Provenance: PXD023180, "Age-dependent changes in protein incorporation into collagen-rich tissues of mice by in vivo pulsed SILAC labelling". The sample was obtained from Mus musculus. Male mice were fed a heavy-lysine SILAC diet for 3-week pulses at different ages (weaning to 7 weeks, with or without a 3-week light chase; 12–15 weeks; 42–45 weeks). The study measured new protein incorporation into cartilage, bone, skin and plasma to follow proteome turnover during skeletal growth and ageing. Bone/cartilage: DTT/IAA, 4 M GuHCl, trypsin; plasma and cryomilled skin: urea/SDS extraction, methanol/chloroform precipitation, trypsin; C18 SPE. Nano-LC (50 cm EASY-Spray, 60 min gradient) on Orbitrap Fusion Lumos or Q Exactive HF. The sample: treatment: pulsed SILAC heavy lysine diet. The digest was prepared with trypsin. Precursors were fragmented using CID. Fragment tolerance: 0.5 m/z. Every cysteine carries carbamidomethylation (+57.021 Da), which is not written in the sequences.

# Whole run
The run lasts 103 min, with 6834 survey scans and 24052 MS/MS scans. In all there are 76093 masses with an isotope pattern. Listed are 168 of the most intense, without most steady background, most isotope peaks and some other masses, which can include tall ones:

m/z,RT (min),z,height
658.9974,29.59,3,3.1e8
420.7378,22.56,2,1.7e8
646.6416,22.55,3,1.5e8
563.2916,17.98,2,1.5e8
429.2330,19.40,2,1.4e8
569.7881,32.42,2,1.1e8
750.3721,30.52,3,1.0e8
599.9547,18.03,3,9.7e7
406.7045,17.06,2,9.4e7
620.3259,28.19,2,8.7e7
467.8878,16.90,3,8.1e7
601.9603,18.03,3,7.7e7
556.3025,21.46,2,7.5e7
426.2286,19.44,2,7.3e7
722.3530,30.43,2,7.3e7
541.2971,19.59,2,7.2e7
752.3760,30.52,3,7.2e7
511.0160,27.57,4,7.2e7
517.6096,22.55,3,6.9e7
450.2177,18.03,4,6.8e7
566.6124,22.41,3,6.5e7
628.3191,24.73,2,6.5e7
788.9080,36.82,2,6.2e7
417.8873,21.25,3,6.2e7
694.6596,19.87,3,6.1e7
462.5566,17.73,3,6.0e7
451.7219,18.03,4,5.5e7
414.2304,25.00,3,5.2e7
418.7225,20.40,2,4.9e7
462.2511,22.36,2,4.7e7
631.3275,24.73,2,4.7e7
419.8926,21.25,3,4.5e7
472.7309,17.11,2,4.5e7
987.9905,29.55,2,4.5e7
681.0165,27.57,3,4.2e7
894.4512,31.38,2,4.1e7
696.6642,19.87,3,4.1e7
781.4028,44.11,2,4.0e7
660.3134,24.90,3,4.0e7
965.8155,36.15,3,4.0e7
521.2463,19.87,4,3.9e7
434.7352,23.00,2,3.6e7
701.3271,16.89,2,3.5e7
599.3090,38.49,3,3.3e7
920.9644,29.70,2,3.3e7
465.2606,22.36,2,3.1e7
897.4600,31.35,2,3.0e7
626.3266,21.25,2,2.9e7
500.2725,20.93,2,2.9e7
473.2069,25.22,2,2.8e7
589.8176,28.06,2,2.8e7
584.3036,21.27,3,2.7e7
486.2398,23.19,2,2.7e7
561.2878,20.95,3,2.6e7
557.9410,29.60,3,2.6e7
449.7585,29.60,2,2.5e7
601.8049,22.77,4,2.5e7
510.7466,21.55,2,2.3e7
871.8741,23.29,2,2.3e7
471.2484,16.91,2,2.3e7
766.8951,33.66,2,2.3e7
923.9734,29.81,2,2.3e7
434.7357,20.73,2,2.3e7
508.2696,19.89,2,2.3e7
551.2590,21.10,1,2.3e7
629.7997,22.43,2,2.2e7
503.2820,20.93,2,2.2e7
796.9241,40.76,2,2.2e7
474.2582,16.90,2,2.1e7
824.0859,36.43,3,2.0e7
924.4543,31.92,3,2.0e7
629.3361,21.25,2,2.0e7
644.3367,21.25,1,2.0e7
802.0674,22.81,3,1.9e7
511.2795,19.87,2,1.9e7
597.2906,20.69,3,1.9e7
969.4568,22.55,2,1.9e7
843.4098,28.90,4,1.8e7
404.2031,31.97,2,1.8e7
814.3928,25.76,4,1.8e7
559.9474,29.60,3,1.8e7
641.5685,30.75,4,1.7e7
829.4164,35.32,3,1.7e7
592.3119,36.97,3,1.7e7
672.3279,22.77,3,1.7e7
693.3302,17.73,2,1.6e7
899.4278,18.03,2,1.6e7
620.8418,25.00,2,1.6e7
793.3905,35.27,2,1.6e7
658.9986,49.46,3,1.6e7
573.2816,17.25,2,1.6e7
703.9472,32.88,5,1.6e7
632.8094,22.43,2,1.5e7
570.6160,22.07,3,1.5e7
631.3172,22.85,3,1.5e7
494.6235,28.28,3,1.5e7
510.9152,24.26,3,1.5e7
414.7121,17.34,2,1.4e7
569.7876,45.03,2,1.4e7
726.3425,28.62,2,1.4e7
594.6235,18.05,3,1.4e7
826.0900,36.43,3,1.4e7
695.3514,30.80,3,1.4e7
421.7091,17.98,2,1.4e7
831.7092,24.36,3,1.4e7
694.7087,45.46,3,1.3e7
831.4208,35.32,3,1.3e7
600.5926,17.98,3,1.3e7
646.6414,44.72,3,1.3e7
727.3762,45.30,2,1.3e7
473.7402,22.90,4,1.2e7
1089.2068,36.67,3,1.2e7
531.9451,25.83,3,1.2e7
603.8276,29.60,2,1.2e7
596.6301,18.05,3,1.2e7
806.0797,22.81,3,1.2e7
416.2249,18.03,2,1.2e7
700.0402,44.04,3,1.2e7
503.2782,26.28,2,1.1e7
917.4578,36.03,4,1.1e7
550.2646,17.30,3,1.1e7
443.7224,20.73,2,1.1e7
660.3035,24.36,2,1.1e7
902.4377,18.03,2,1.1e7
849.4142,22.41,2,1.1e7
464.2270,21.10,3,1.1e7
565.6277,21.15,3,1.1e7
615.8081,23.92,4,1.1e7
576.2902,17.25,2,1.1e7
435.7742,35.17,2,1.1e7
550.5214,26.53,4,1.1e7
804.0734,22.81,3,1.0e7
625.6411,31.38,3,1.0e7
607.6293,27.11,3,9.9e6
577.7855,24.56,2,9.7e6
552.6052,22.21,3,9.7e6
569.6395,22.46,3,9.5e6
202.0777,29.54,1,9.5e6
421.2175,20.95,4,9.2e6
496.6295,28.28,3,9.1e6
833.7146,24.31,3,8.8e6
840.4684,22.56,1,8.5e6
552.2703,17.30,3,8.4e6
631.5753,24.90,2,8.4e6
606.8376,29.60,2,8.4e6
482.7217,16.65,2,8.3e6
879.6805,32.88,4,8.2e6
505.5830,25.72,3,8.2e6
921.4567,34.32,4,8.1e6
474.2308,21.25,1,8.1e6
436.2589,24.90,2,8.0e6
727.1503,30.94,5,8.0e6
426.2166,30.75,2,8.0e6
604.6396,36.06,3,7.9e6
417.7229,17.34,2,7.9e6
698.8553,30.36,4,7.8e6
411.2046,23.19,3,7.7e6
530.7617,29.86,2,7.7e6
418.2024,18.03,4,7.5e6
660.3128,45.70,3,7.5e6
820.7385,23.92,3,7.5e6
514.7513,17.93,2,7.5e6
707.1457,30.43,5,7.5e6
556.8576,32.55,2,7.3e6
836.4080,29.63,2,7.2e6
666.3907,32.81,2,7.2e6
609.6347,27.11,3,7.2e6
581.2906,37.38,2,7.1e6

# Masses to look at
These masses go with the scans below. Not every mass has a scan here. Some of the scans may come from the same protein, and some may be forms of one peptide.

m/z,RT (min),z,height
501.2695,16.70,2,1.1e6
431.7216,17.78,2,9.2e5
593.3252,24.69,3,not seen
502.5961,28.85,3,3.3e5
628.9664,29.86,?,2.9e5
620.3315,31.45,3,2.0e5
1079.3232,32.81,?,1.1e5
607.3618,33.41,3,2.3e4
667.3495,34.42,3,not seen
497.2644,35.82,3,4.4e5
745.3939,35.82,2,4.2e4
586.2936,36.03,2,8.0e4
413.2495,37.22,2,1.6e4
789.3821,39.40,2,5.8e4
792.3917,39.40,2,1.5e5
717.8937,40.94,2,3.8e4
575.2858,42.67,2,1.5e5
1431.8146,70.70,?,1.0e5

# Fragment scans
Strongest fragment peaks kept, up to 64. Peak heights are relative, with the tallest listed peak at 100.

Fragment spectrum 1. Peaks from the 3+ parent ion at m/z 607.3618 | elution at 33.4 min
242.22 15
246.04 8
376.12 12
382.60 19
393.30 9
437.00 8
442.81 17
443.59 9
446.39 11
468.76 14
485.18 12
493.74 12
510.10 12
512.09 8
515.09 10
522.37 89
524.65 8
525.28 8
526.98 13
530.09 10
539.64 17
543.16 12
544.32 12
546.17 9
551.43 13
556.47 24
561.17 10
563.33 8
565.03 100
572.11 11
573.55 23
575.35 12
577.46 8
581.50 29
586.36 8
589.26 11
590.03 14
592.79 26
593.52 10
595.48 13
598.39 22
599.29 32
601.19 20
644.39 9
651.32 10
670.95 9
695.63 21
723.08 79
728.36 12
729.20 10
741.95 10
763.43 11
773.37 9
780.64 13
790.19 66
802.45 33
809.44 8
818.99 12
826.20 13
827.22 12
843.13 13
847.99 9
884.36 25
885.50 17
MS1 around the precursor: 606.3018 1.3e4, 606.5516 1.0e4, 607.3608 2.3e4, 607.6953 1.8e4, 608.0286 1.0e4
Peak labels: none made
Ranking: not identified

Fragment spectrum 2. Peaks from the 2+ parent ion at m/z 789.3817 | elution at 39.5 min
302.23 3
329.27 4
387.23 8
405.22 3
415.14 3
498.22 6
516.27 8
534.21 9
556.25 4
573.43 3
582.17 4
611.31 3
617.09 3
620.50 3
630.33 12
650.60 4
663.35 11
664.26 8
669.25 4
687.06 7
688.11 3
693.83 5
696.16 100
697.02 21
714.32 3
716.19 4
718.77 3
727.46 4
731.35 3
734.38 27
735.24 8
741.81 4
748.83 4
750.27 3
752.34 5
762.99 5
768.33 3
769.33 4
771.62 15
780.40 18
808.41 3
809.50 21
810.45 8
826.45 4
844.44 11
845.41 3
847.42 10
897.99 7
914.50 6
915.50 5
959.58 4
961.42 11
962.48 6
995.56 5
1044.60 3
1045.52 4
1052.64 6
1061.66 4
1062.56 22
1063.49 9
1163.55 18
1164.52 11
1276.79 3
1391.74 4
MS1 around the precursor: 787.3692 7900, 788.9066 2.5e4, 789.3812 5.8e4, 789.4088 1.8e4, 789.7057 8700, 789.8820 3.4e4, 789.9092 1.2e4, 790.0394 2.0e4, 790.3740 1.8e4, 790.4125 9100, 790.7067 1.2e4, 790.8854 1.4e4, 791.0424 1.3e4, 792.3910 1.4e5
Peak labels:
- 302.23: b3
- 405.22: y3
- 415.14: b4
- 498.22: b5-H2O
- 534.21: y4
- 663.35: y5
- 696.16: y12(2+)
- 714.32: b7-NH3
- 731.35: b7
- 734.38: y6
- 735.24: y6 isotope
- 780.40: p-H2O(2+)
- 826.45: b8-H2O
- 844.44: b8
- 845.41: b8 isotope
- 847.42: y7
- 915.50: b9
- 961.42: y8
- 962.48: y8 isotope
- 1044.60: b10
- 1045.52: y9-NH3
- 1062.56: y9
- 1063.49: y9 isotope
- 1163.55: y10
- 1164.52: y10 isotope
- 1391.74: y12
Ranking:
- VSDLTTNLAEEEEK (confidence 99%)
Protein: Myosin-11 (Myh11, O08638)

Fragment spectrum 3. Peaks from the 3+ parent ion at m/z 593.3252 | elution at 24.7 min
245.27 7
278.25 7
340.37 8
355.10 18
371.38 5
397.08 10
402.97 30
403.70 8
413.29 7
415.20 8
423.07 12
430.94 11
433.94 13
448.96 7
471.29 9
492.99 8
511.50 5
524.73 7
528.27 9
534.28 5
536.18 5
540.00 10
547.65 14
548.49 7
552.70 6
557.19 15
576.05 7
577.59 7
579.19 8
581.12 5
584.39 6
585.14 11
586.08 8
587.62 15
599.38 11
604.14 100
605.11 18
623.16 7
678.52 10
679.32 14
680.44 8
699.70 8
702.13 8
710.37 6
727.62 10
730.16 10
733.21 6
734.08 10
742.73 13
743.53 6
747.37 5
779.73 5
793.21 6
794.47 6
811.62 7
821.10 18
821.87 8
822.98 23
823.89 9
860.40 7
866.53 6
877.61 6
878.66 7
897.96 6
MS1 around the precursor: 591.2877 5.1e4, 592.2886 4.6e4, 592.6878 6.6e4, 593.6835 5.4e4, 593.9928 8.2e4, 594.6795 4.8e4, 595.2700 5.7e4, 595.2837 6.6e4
Peak labels:
- 415.20: y3
- 423.07: b3
- 528.27: y4
- 536.18: b4
- 557.19: y9(2+)
- 587.62: p-H2O(3+)
- 599.38: y5
- 678.52: y11(2+)
- 727.62: y6
- 742.73: y12(2+)
- 794.47: b6
Ranking:
- CK[Label:13C(6)]QLEEEQQALQK[Label:13C(6)]K[Label:13C(6)] (confidence 99%)
Protein: Tropomyosin beta chain (Tpm2, P58774)

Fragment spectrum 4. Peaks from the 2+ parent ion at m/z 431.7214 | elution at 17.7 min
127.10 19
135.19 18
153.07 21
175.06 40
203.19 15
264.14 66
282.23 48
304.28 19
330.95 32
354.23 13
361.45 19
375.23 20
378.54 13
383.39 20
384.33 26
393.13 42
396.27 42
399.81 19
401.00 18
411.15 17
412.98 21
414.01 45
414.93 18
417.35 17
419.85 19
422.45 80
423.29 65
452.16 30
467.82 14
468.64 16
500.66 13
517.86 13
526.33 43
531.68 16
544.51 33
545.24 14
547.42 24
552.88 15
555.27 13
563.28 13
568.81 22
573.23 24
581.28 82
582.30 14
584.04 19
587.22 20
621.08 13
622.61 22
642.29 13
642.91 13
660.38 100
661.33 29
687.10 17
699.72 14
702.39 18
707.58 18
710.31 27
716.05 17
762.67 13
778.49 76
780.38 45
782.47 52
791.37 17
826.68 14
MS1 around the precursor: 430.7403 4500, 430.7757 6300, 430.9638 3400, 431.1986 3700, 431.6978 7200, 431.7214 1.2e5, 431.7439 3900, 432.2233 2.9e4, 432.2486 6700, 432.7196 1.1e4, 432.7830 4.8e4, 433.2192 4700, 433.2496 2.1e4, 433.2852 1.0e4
Peak labels:
- 135.19: y1-H2O
- 153.07: y1
- 175.06: a2
- 203.19: b2
- 282.23: y2
- 330.95: y5(2+)
- 396.27: y6(2+)
- 411.15: y3
- 422.45: p-H2O(2+)
- 452.16: b4
- 526.33: y4
- 563.28: b5-H2O
- 581.28: b5
- 582.30: b5 isotope
- 660.38: y5
- 661.33: y5 isotope
- 710.31: b6
- 791.37: y6
Ranking:
- AMK[Label:13C(6)]DEEK[Label:13C(6)] (confidence 99%)
Protein: Tropomyosin beta chain (Tpm2, P58774) (or a close relative)

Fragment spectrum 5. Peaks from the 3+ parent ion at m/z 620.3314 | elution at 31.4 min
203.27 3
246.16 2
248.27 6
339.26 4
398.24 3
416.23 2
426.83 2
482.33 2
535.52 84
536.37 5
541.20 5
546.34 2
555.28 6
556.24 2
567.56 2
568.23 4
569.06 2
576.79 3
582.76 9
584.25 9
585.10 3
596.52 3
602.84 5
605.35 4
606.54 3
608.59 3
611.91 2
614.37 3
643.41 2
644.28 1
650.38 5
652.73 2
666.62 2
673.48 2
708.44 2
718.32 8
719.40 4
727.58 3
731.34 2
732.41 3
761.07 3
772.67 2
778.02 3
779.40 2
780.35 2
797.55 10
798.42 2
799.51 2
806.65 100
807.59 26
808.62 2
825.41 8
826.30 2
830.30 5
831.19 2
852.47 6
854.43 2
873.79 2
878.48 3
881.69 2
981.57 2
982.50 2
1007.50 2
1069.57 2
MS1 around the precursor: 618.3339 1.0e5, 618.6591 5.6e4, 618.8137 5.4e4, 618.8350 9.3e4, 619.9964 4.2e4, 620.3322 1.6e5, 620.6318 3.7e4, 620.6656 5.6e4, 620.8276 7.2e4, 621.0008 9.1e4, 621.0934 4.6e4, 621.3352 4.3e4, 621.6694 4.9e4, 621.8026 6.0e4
Peak labels:
- 248.27: b2
- 339.26: y3
- 426.83: y7(2+)
- 535.52: b5
- 536.37: b5 isotope
- 555.28: y5
- 556.24: y5 isotope
- 582.76: y15(3+)
- 605.35: y10(2+)
- 650.38: b6
- 727.58: y12(2+)
- 761.07: b13(2+)
- 778.02: y13(2+)
- 797.55: y14-H2O(2+)
- 806.65: y14(2+)
- 852.47: y7
- 878.48: b8
- 981.57: y8
- 1007.50: b9
Ranking:
- LK[Label:13C(6)]GTEDEVEK[Label:13C(6)]YSESVK[Label:13C(6)] (confidence 99%)
Protein: Tropomyosin beta chain (Tpm2, P58774)

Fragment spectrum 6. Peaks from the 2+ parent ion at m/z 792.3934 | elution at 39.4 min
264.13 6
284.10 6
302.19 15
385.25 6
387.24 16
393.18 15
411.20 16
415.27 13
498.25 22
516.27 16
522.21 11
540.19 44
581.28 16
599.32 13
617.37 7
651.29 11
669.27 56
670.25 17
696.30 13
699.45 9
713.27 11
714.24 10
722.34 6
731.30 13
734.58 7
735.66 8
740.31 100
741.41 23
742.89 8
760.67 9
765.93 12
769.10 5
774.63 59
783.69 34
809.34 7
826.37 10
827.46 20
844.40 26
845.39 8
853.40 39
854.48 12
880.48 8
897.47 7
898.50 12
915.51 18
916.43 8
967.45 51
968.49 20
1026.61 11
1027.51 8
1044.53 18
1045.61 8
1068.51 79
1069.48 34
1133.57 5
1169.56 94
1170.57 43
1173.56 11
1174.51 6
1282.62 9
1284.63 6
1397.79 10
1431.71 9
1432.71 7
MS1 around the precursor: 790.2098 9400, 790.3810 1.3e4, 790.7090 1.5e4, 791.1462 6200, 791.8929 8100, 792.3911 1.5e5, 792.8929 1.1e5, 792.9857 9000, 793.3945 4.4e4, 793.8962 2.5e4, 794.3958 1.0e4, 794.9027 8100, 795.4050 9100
Relative to scan 2, this peptide measures about 6.02 Da heavier. Recurring here: that scan's b3, b4, b7, b8, b9 and b10. Shifted by that mass: that scan's y3 to 411.20, y4 to 540.19, y5 to 669.27, y6 to 740.31, y7 to 853.40.
Peak labels:
- 264.13: y2-H2O
- 284.10: b3-H2O
- 302.19: b3
- 387.24: a4
- 393.18: y3-H2O
- 411.20: y3
- 415.27: b4
- 498.25: b5-H2O
- 516.27: b5
- 522.21: y4-H2O
- 540.19: y4
- 599.32: b6-H2O
- 617.37: b6
- 651.29: y5-H2O
- 669.27: y5
- 670.25: y5 isotope
- 699.45: y12(2+)
- 713.27: b7-H2O
- 722.34: y6-H2O
- 731.30: b7
- 740.31: y6
- 741.41: y6 isotope
- 742.89: y13(2+)
- 783.69: p-H2O(2+)
- 826.37: b8-H2O
- 827.46: b8-NH3
- 844.40: b8
- 845.39: b8 isotope
- 853.40: y7
- 854.48: y7 isotope
- 897.47: b9-H2O
- 898.50: b9-NH3
- 915.51: b9
- 916.43: b9 isotope
- 967.45: y8
- 968.49: y8 isotope
- 1044.53: b10
- 1045.61: b10 isotope
- 1068.51: y9
- 1069.48: y9 isotope
- 1169.56: y10
- 1170.57: y10 isotope
- 1173.56: b11
- 1174.51: b11 isotope
- 1282.62: y11
- 1284.63: b12-H2O
- 1397.79: y12
- 1431.71: b13
- 1432.71: b13 isotope
Ranking:
- VSDLTTNLAEEEEK[Label:13C(6)] (confidence 99%)
Protein: Myosin-11 (Myh11, O08638)

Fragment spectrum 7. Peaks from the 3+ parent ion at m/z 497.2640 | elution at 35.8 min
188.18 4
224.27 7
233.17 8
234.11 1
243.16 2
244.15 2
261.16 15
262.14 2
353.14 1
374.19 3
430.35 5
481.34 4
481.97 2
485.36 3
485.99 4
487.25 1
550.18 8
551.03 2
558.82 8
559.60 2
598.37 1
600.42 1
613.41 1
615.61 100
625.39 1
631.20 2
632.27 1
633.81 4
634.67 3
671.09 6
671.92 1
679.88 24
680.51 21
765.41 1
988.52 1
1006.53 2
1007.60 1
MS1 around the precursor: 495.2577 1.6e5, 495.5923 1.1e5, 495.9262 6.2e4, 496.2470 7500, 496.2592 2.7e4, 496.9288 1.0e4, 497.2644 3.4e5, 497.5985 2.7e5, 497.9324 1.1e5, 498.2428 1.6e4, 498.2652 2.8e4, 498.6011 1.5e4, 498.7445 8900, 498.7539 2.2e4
Peak labels:
- 224.27: y2
- 233.17: a2
- 261.16: b2
- 374.19: b3
- 430.35: y7(2+)
- 485.36: b4-NH3
- 485.99: y8-H2O(2+)
- 558.82: y9(2+)
- 615.61: y10(2+)
- 633.81: b10(2+)
- 671.09: y11-H2O(2+)
- 679.88: y11(2+)
Ranking:
- MELQEMQLK[Label:13C(6)]EAK[Label:13C(6)] (confidence 99%)
Protein: Tropomyosin beta chain (Tpm2, P58774)

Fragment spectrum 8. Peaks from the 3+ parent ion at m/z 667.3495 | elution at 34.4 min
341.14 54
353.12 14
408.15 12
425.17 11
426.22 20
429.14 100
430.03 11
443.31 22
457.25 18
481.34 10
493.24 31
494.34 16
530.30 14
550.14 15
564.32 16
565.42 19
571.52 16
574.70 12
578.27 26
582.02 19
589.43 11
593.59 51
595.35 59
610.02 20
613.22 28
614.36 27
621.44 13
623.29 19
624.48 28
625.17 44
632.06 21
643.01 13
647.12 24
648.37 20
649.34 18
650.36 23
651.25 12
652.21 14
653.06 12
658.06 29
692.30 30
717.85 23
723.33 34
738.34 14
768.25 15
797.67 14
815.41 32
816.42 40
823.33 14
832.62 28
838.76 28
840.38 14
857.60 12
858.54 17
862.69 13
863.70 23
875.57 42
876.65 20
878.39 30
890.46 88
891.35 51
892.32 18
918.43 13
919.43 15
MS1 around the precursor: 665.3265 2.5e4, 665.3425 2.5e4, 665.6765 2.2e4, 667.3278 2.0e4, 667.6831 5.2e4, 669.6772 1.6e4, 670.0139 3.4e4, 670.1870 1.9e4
Peak labels:
- 353.12: y3
- 481.34: y4
- 593.59: y10(2+)
- 717.85: y12(2+)
- 723.33: y6
- 815.41: b7
- 857.60: y7
- 875.57: y15(2+)
Ranking:
- YSESVK[Label:13C(6)]DAQEK[Label:13C(6)]LEQAEK[Label:13C(6)] (confidence 99%)
Protein: Tropomyosin beta chain (Tpm2, P58774)

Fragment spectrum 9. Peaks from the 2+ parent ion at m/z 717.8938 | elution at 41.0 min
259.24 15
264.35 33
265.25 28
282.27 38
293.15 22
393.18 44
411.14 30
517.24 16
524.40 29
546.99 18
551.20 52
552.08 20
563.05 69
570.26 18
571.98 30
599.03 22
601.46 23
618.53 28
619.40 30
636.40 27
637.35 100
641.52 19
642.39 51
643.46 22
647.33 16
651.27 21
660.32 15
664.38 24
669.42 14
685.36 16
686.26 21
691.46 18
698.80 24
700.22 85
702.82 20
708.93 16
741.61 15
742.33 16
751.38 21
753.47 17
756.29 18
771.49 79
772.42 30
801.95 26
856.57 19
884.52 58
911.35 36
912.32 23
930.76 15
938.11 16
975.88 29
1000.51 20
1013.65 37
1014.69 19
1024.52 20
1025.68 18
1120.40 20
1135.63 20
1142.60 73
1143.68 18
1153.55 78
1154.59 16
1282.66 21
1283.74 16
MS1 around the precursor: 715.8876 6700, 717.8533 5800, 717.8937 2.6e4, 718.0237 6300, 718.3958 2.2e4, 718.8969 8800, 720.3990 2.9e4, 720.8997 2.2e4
Peak labels:
- 282.27: y2
- 293.15: b2
- 393.18: y3-H2O
- 411.14: y3
- 524.40: y4
- 551.20: b4
- 552.08: b4 isotope
- 571.98: y9(2+)
- 636.40: y10(2+)
- 637.35: y5
- 664.38: b5
- 708.93: p-H2O(2+)
- 753.47: y6-H2O
- 771.49: y6
- 772.42: y6 isotope
- 884.52: y7
- 911.35: b7
- 912.32: b7 isotope
- 1013.65: y8
- 1014.69: y8 isotope
- 1024.52: b8
- 1135.63: b9-H2O
- 1142.60: y9
- 1143.68: y9 isotope
- 1153.55: b9
- 1154.59: b9 isotope
- 1282.66: b10
- 1283.74: b10 isotope
Ranking:
- YEEEIK[Label:13C(6)]LLEEK[Label:13C(6)] (confidence 99%)
Protein: Tropomyosin beta chain (Tpm2, P58774)

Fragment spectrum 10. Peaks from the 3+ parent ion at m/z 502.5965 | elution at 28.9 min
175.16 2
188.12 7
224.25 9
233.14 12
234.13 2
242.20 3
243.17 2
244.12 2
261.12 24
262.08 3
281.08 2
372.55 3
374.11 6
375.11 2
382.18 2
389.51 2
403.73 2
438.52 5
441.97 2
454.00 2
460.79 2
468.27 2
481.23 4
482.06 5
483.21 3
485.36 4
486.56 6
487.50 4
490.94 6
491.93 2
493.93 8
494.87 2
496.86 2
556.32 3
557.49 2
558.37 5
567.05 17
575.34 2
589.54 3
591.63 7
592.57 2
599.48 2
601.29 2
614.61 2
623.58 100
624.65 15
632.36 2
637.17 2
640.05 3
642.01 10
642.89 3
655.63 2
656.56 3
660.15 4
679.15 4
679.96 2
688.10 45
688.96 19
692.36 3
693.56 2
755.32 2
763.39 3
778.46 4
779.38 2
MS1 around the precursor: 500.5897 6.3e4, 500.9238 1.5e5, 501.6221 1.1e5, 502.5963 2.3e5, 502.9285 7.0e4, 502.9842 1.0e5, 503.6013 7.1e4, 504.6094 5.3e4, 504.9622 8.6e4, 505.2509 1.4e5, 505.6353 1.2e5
Against scan 7, this peptide measures about 16.00 Da heavier. Recurring here: scan 7's b2, b3 and y2. Shifted by that mass, divided by the ion's charge: that scan's b10(2+) to 642.01, y7(2+) to 438.52, y9(2+) to 567.05, y10(2+) to 623.58, y11(2+) to 688.10.
Peak labels:
- 224.25: y2
- 233.14: a2
- 261.12: b2
- 374.11: b3
- 375.11: b3 isotope
- 438.52: y7(2+)
- 493.93: y8-H2O(2+)
- 567.05: y9(2+)
- 623.58: y10(2+)
- 642.01: b10(2+)
- 688.10: y11(2+)
- 778.46: b6
- 779.38: b6 isotope
Ranking:
- MELQEM[Oxidation]QLK[Label:13C(6)]EAK[Label:13C(6)] (confidence 99%)
Protein: Tropomyosin beta chain (Tpm2, P58774)

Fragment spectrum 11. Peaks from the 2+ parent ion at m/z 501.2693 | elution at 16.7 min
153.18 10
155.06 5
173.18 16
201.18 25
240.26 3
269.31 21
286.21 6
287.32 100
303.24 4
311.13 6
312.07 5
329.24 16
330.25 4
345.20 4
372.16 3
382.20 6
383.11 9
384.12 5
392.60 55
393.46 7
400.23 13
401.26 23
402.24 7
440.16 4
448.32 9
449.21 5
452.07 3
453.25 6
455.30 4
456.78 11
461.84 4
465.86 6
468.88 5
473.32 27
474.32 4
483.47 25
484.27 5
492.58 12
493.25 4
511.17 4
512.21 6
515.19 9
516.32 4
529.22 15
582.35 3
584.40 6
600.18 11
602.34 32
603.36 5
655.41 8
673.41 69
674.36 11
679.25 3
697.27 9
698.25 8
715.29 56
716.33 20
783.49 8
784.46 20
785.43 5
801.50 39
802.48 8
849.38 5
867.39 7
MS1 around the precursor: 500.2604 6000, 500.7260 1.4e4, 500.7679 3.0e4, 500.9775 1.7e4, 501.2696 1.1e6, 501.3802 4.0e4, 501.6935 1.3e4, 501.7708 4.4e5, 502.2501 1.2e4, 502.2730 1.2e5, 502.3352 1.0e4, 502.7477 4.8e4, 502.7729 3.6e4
Peak labels:
- 153.18: y1
- 173.18: a2
- 201.18: b2
- 269.31: y2-H2O
- 287.32: y2
- 311.13: b3-H2O
- 329.24: b3
- 382.20: b4-H2O
- 383.11: b4-NH3
- 400.23: b4
- 401.26: y7(2+)
- 455.30: y4-H2O
- 456.78: y8-H2O(2+)
- 465.86: y8(2+)
- 473.32: y4
- 474.32: y4 isotope
- 492.58: p-H2O(2+)
- 511.17: b5-H2O
- 512.21: b5-NH3
- 529.22: b5
- 582.35: b6-H2O
- 584.40: y5-H2O
- 600.18: b6
- 602.34: y5
- 603.36: y5 isotope
- 655.41: y6-H2O
- 673.41: y6
- 674.36: y6 isotope
- 697.27: b7-H2O
- 715.29: b7
- 716.33: b7 isotope
- 783.49: y7-H2O
- 784.46: y7-NH3
- 785.43: y7-NH3 isotope
- 801.50: y7
- 802.48: y7 isotope
- 849.38: b8
Ranking:
- AEQAEADK[Label:13C(6)]K[Label:13C(6)] (confidence 99%)
Protein: Tropomyosin beta chain (Tpm2, P58774) (or a close relative)

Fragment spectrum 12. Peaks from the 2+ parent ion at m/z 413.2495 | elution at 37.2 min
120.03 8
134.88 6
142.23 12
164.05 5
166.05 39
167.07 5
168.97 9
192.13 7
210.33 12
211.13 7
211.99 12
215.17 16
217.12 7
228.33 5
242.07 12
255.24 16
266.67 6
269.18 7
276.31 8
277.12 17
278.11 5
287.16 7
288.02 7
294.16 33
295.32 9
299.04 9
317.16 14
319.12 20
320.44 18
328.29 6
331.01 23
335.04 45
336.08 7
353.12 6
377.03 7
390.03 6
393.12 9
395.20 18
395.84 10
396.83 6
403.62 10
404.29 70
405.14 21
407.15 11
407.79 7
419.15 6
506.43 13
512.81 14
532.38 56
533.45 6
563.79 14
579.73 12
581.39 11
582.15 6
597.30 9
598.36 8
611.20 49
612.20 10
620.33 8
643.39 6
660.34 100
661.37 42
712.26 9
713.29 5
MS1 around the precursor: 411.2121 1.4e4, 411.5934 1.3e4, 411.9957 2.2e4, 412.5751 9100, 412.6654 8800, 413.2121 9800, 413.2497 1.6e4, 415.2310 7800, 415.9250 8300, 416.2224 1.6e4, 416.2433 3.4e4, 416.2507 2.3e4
Peak labels:
- 120.03: immonium F
- 164.05: a2
- 166.05: y1
- 192.13: b2
- 277.12: y2-NH3
- 294.16: y2
- 320.44: b3
- 404.29: p-H2O(2+)
- 407.15: y3
- 419.15: b4
- 506.43: y4
- 532.38: b5
- 533.45: b5 isotope
- 643.39: b6-NH3
- 660.34: b6
- 661.37: b6 isotope
Ranking:
- K[Label:13C(6)]GQVIQF (confidence 98%)
Protein: Large ribosomal subunit protein eL42 (Rpl36a, P83882)

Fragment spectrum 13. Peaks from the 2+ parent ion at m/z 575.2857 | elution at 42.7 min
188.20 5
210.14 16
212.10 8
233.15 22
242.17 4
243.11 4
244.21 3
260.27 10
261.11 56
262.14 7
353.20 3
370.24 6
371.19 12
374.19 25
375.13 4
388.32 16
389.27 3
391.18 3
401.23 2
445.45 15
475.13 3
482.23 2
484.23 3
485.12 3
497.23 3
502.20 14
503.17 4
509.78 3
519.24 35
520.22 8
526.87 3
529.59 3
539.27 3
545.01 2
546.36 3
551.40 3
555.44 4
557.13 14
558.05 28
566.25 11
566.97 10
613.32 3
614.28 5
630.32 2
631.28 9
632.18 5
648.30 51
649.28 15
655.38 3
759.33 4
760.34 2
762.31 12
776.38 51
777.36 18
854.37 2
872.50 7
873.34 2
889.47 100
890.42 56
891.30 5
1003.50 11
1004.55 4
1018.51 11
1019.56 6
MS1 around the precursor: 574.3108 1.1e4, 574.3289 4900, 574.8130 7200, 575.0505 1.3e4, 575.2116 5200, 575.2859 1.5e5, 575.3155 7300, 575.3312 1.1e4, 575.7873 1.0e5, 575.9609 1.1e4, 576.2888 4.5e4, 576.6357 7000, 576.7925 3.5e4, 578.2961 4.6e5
Relative to scan 7, the neutral mass is about 340.21 Da lighter. The peaks in common include scan 7's b2 and b3. Moved by the same mass, divided by the ion's charge: that scan's y10(2+) to 445.45 (y7(2+) here), y11(2+) to 509.78 (y8(2+) here).
Peak labels:
- 233.15: a2
- 242.17: y2-H2O
- 260.27: y2 or y4(2+)
- 261.11: b2
- 370.24: y3-H2O
- 371.19: y3-NH3
- 374.19: b3
- 375.13: b3 isotope
- 388.32: y3
- 389.27: y3 isotope
- 445.45: y7(2+)
- 484.23: b4-H2O
- 485.12: b4-NH3
- 502.20: b4
- 503.17: b4 isotope
- 509.78: y8(2+)
- 519.24: y4
- 520.22: y4 isotope
- 566.25: p-H2O(2+)
- 613.32: b5-H2O
- 614.28: b5-NH3
- 630.32: y5-H2O
- 631.28: b5
- 648.30: y5
- 649.28: y5 isotope
- 759.33: y6-NH3
- 760.34: y6-NH3 isotope
- 762.31: b6
- 776.38: y6
- 777.36: y6 isotope
- 889.47: y7
- 1003.50: b8
- 1004.55: b8 isotope
- 1018.51: y8
- 1019.56: y8 isotope
Ranking:
- MELQEMQLK (confidence 99%)
Protein: Tropomyosin beta chain (Tpm2, P58774)

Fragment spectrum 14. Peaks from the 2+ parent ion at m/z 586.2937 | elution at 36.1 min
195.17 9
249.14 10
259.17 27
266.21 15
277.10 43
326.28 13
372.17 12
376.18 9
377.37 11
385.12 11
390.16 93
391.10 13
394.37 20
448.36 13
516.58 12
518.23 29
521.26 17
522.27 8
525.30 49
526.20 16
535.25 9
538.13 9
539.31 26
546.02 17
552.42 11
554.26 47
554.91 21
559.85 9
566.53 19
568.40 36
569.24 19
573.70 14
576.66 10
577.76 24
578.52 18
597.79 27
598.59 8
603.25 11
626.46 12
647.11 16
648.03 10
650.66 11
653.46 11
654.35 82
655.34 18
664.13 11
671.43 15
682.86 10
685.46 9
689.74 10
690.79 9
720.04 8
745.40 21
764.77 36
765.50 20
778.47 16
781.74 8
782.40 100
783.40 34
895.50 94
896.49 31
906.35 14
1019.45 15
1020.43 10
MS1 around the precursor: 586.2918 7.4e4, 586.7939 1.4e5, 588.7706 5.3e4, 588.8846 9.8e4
Peak labels:
- 249.14: a2 or y2-NH3
- 259.17: b2-H2O
- 266.21: y2
- 277.10: b2
- 372.17: b3-H2O
- 390.16: b3
- 391.10: b3 isotope
- 394.37: y3
- 448.36: y7(2+)
- 518.23: b4
- 525.30: y4
- 526.20: y4 isotope
- 654.35: y5
- 655.34: y5 isotope
- 782.40: y6
- 783.40: y6 isotope
- 895.50: y7
- 896.49: y7 isotope
- 906.35: b7
- 1019.45: b8
- 1020.43: b8 isotope
Ranking:
- M[Oxidation]ELQEMQLK[Label:13C(6)] (confidence 99%)
Protein: Tropomyosin beta chain (Tpm2, P58774)

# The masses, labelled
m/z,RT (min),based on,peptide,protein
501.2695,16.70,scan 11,AEQAEADK[Label:13C(6)]K[Label:13C(6)],Tpm2 (or a close relative)
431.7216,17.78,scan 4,AMK[Label:13C(6)]DEEK[Label:13C(6)],Tpm2 (or a close relative)
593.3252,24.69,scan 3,CK[Label:13C(6)]QLEEEQQALQK[Label:13C(6)]K[Label:13C(6)],Tpm2
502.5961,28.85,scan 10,MELQEM[Oxidation]QLK[Label:13C(6)]EAK[Label:13C(6)],Tpm2
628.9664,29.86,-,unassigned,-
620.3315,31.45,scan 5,LK[Label:13C(6)]GTEDEVEK[Label:13C(6)]YSESVK[Label:13C(6)],Tpm2
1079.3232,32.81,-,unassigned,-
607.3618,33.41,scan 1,unassigned,-
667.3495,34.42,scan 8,YSESVK[Label:13C(6)]DAQEK[Label:13C(6)]LEQAEK[Label:13C(6)],Tpm2
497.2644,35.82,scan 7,MELQEMQLK[Label:13C(6)]EAK[Label:13C(6)],Tpm2
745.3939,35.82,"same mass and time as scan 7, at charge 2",MELQEMQLK[Label:13C(6)]EAK[Label:13C(6)],Tpm2
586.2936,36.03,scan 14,M[Oxidation]ELQEMQLK[Label:13C(6)],Tpm2
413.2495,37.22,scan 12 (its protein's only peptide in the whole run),K[Label:13C(6)]GQVIQF,Rpl36a (rests on one peptide)
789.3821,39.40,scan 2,VSDLTTNLAEEEEK,Myh11
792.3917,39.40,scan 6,VSDLTTNLAEEEEK[Label:13C(6)],Myh11
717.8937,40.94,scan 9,YEEEIK[Label:13C(6)]LLEEK[Label:13C(6)],Tpm2
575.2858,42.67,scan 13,MELQEMQLK,Tpm2
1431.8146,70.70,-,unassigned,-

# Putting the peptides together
- Scans 3, 4, 5, 7, 8, 9, 10, 11, 13 and 14: 8 peptides of Tropomyosin beta chain (Tpm2, P58774). These scans cover residues 22-30, 36-76, 134-152 and 221-231 of its 284 residues. 2 of the peptides could also come from a close relative.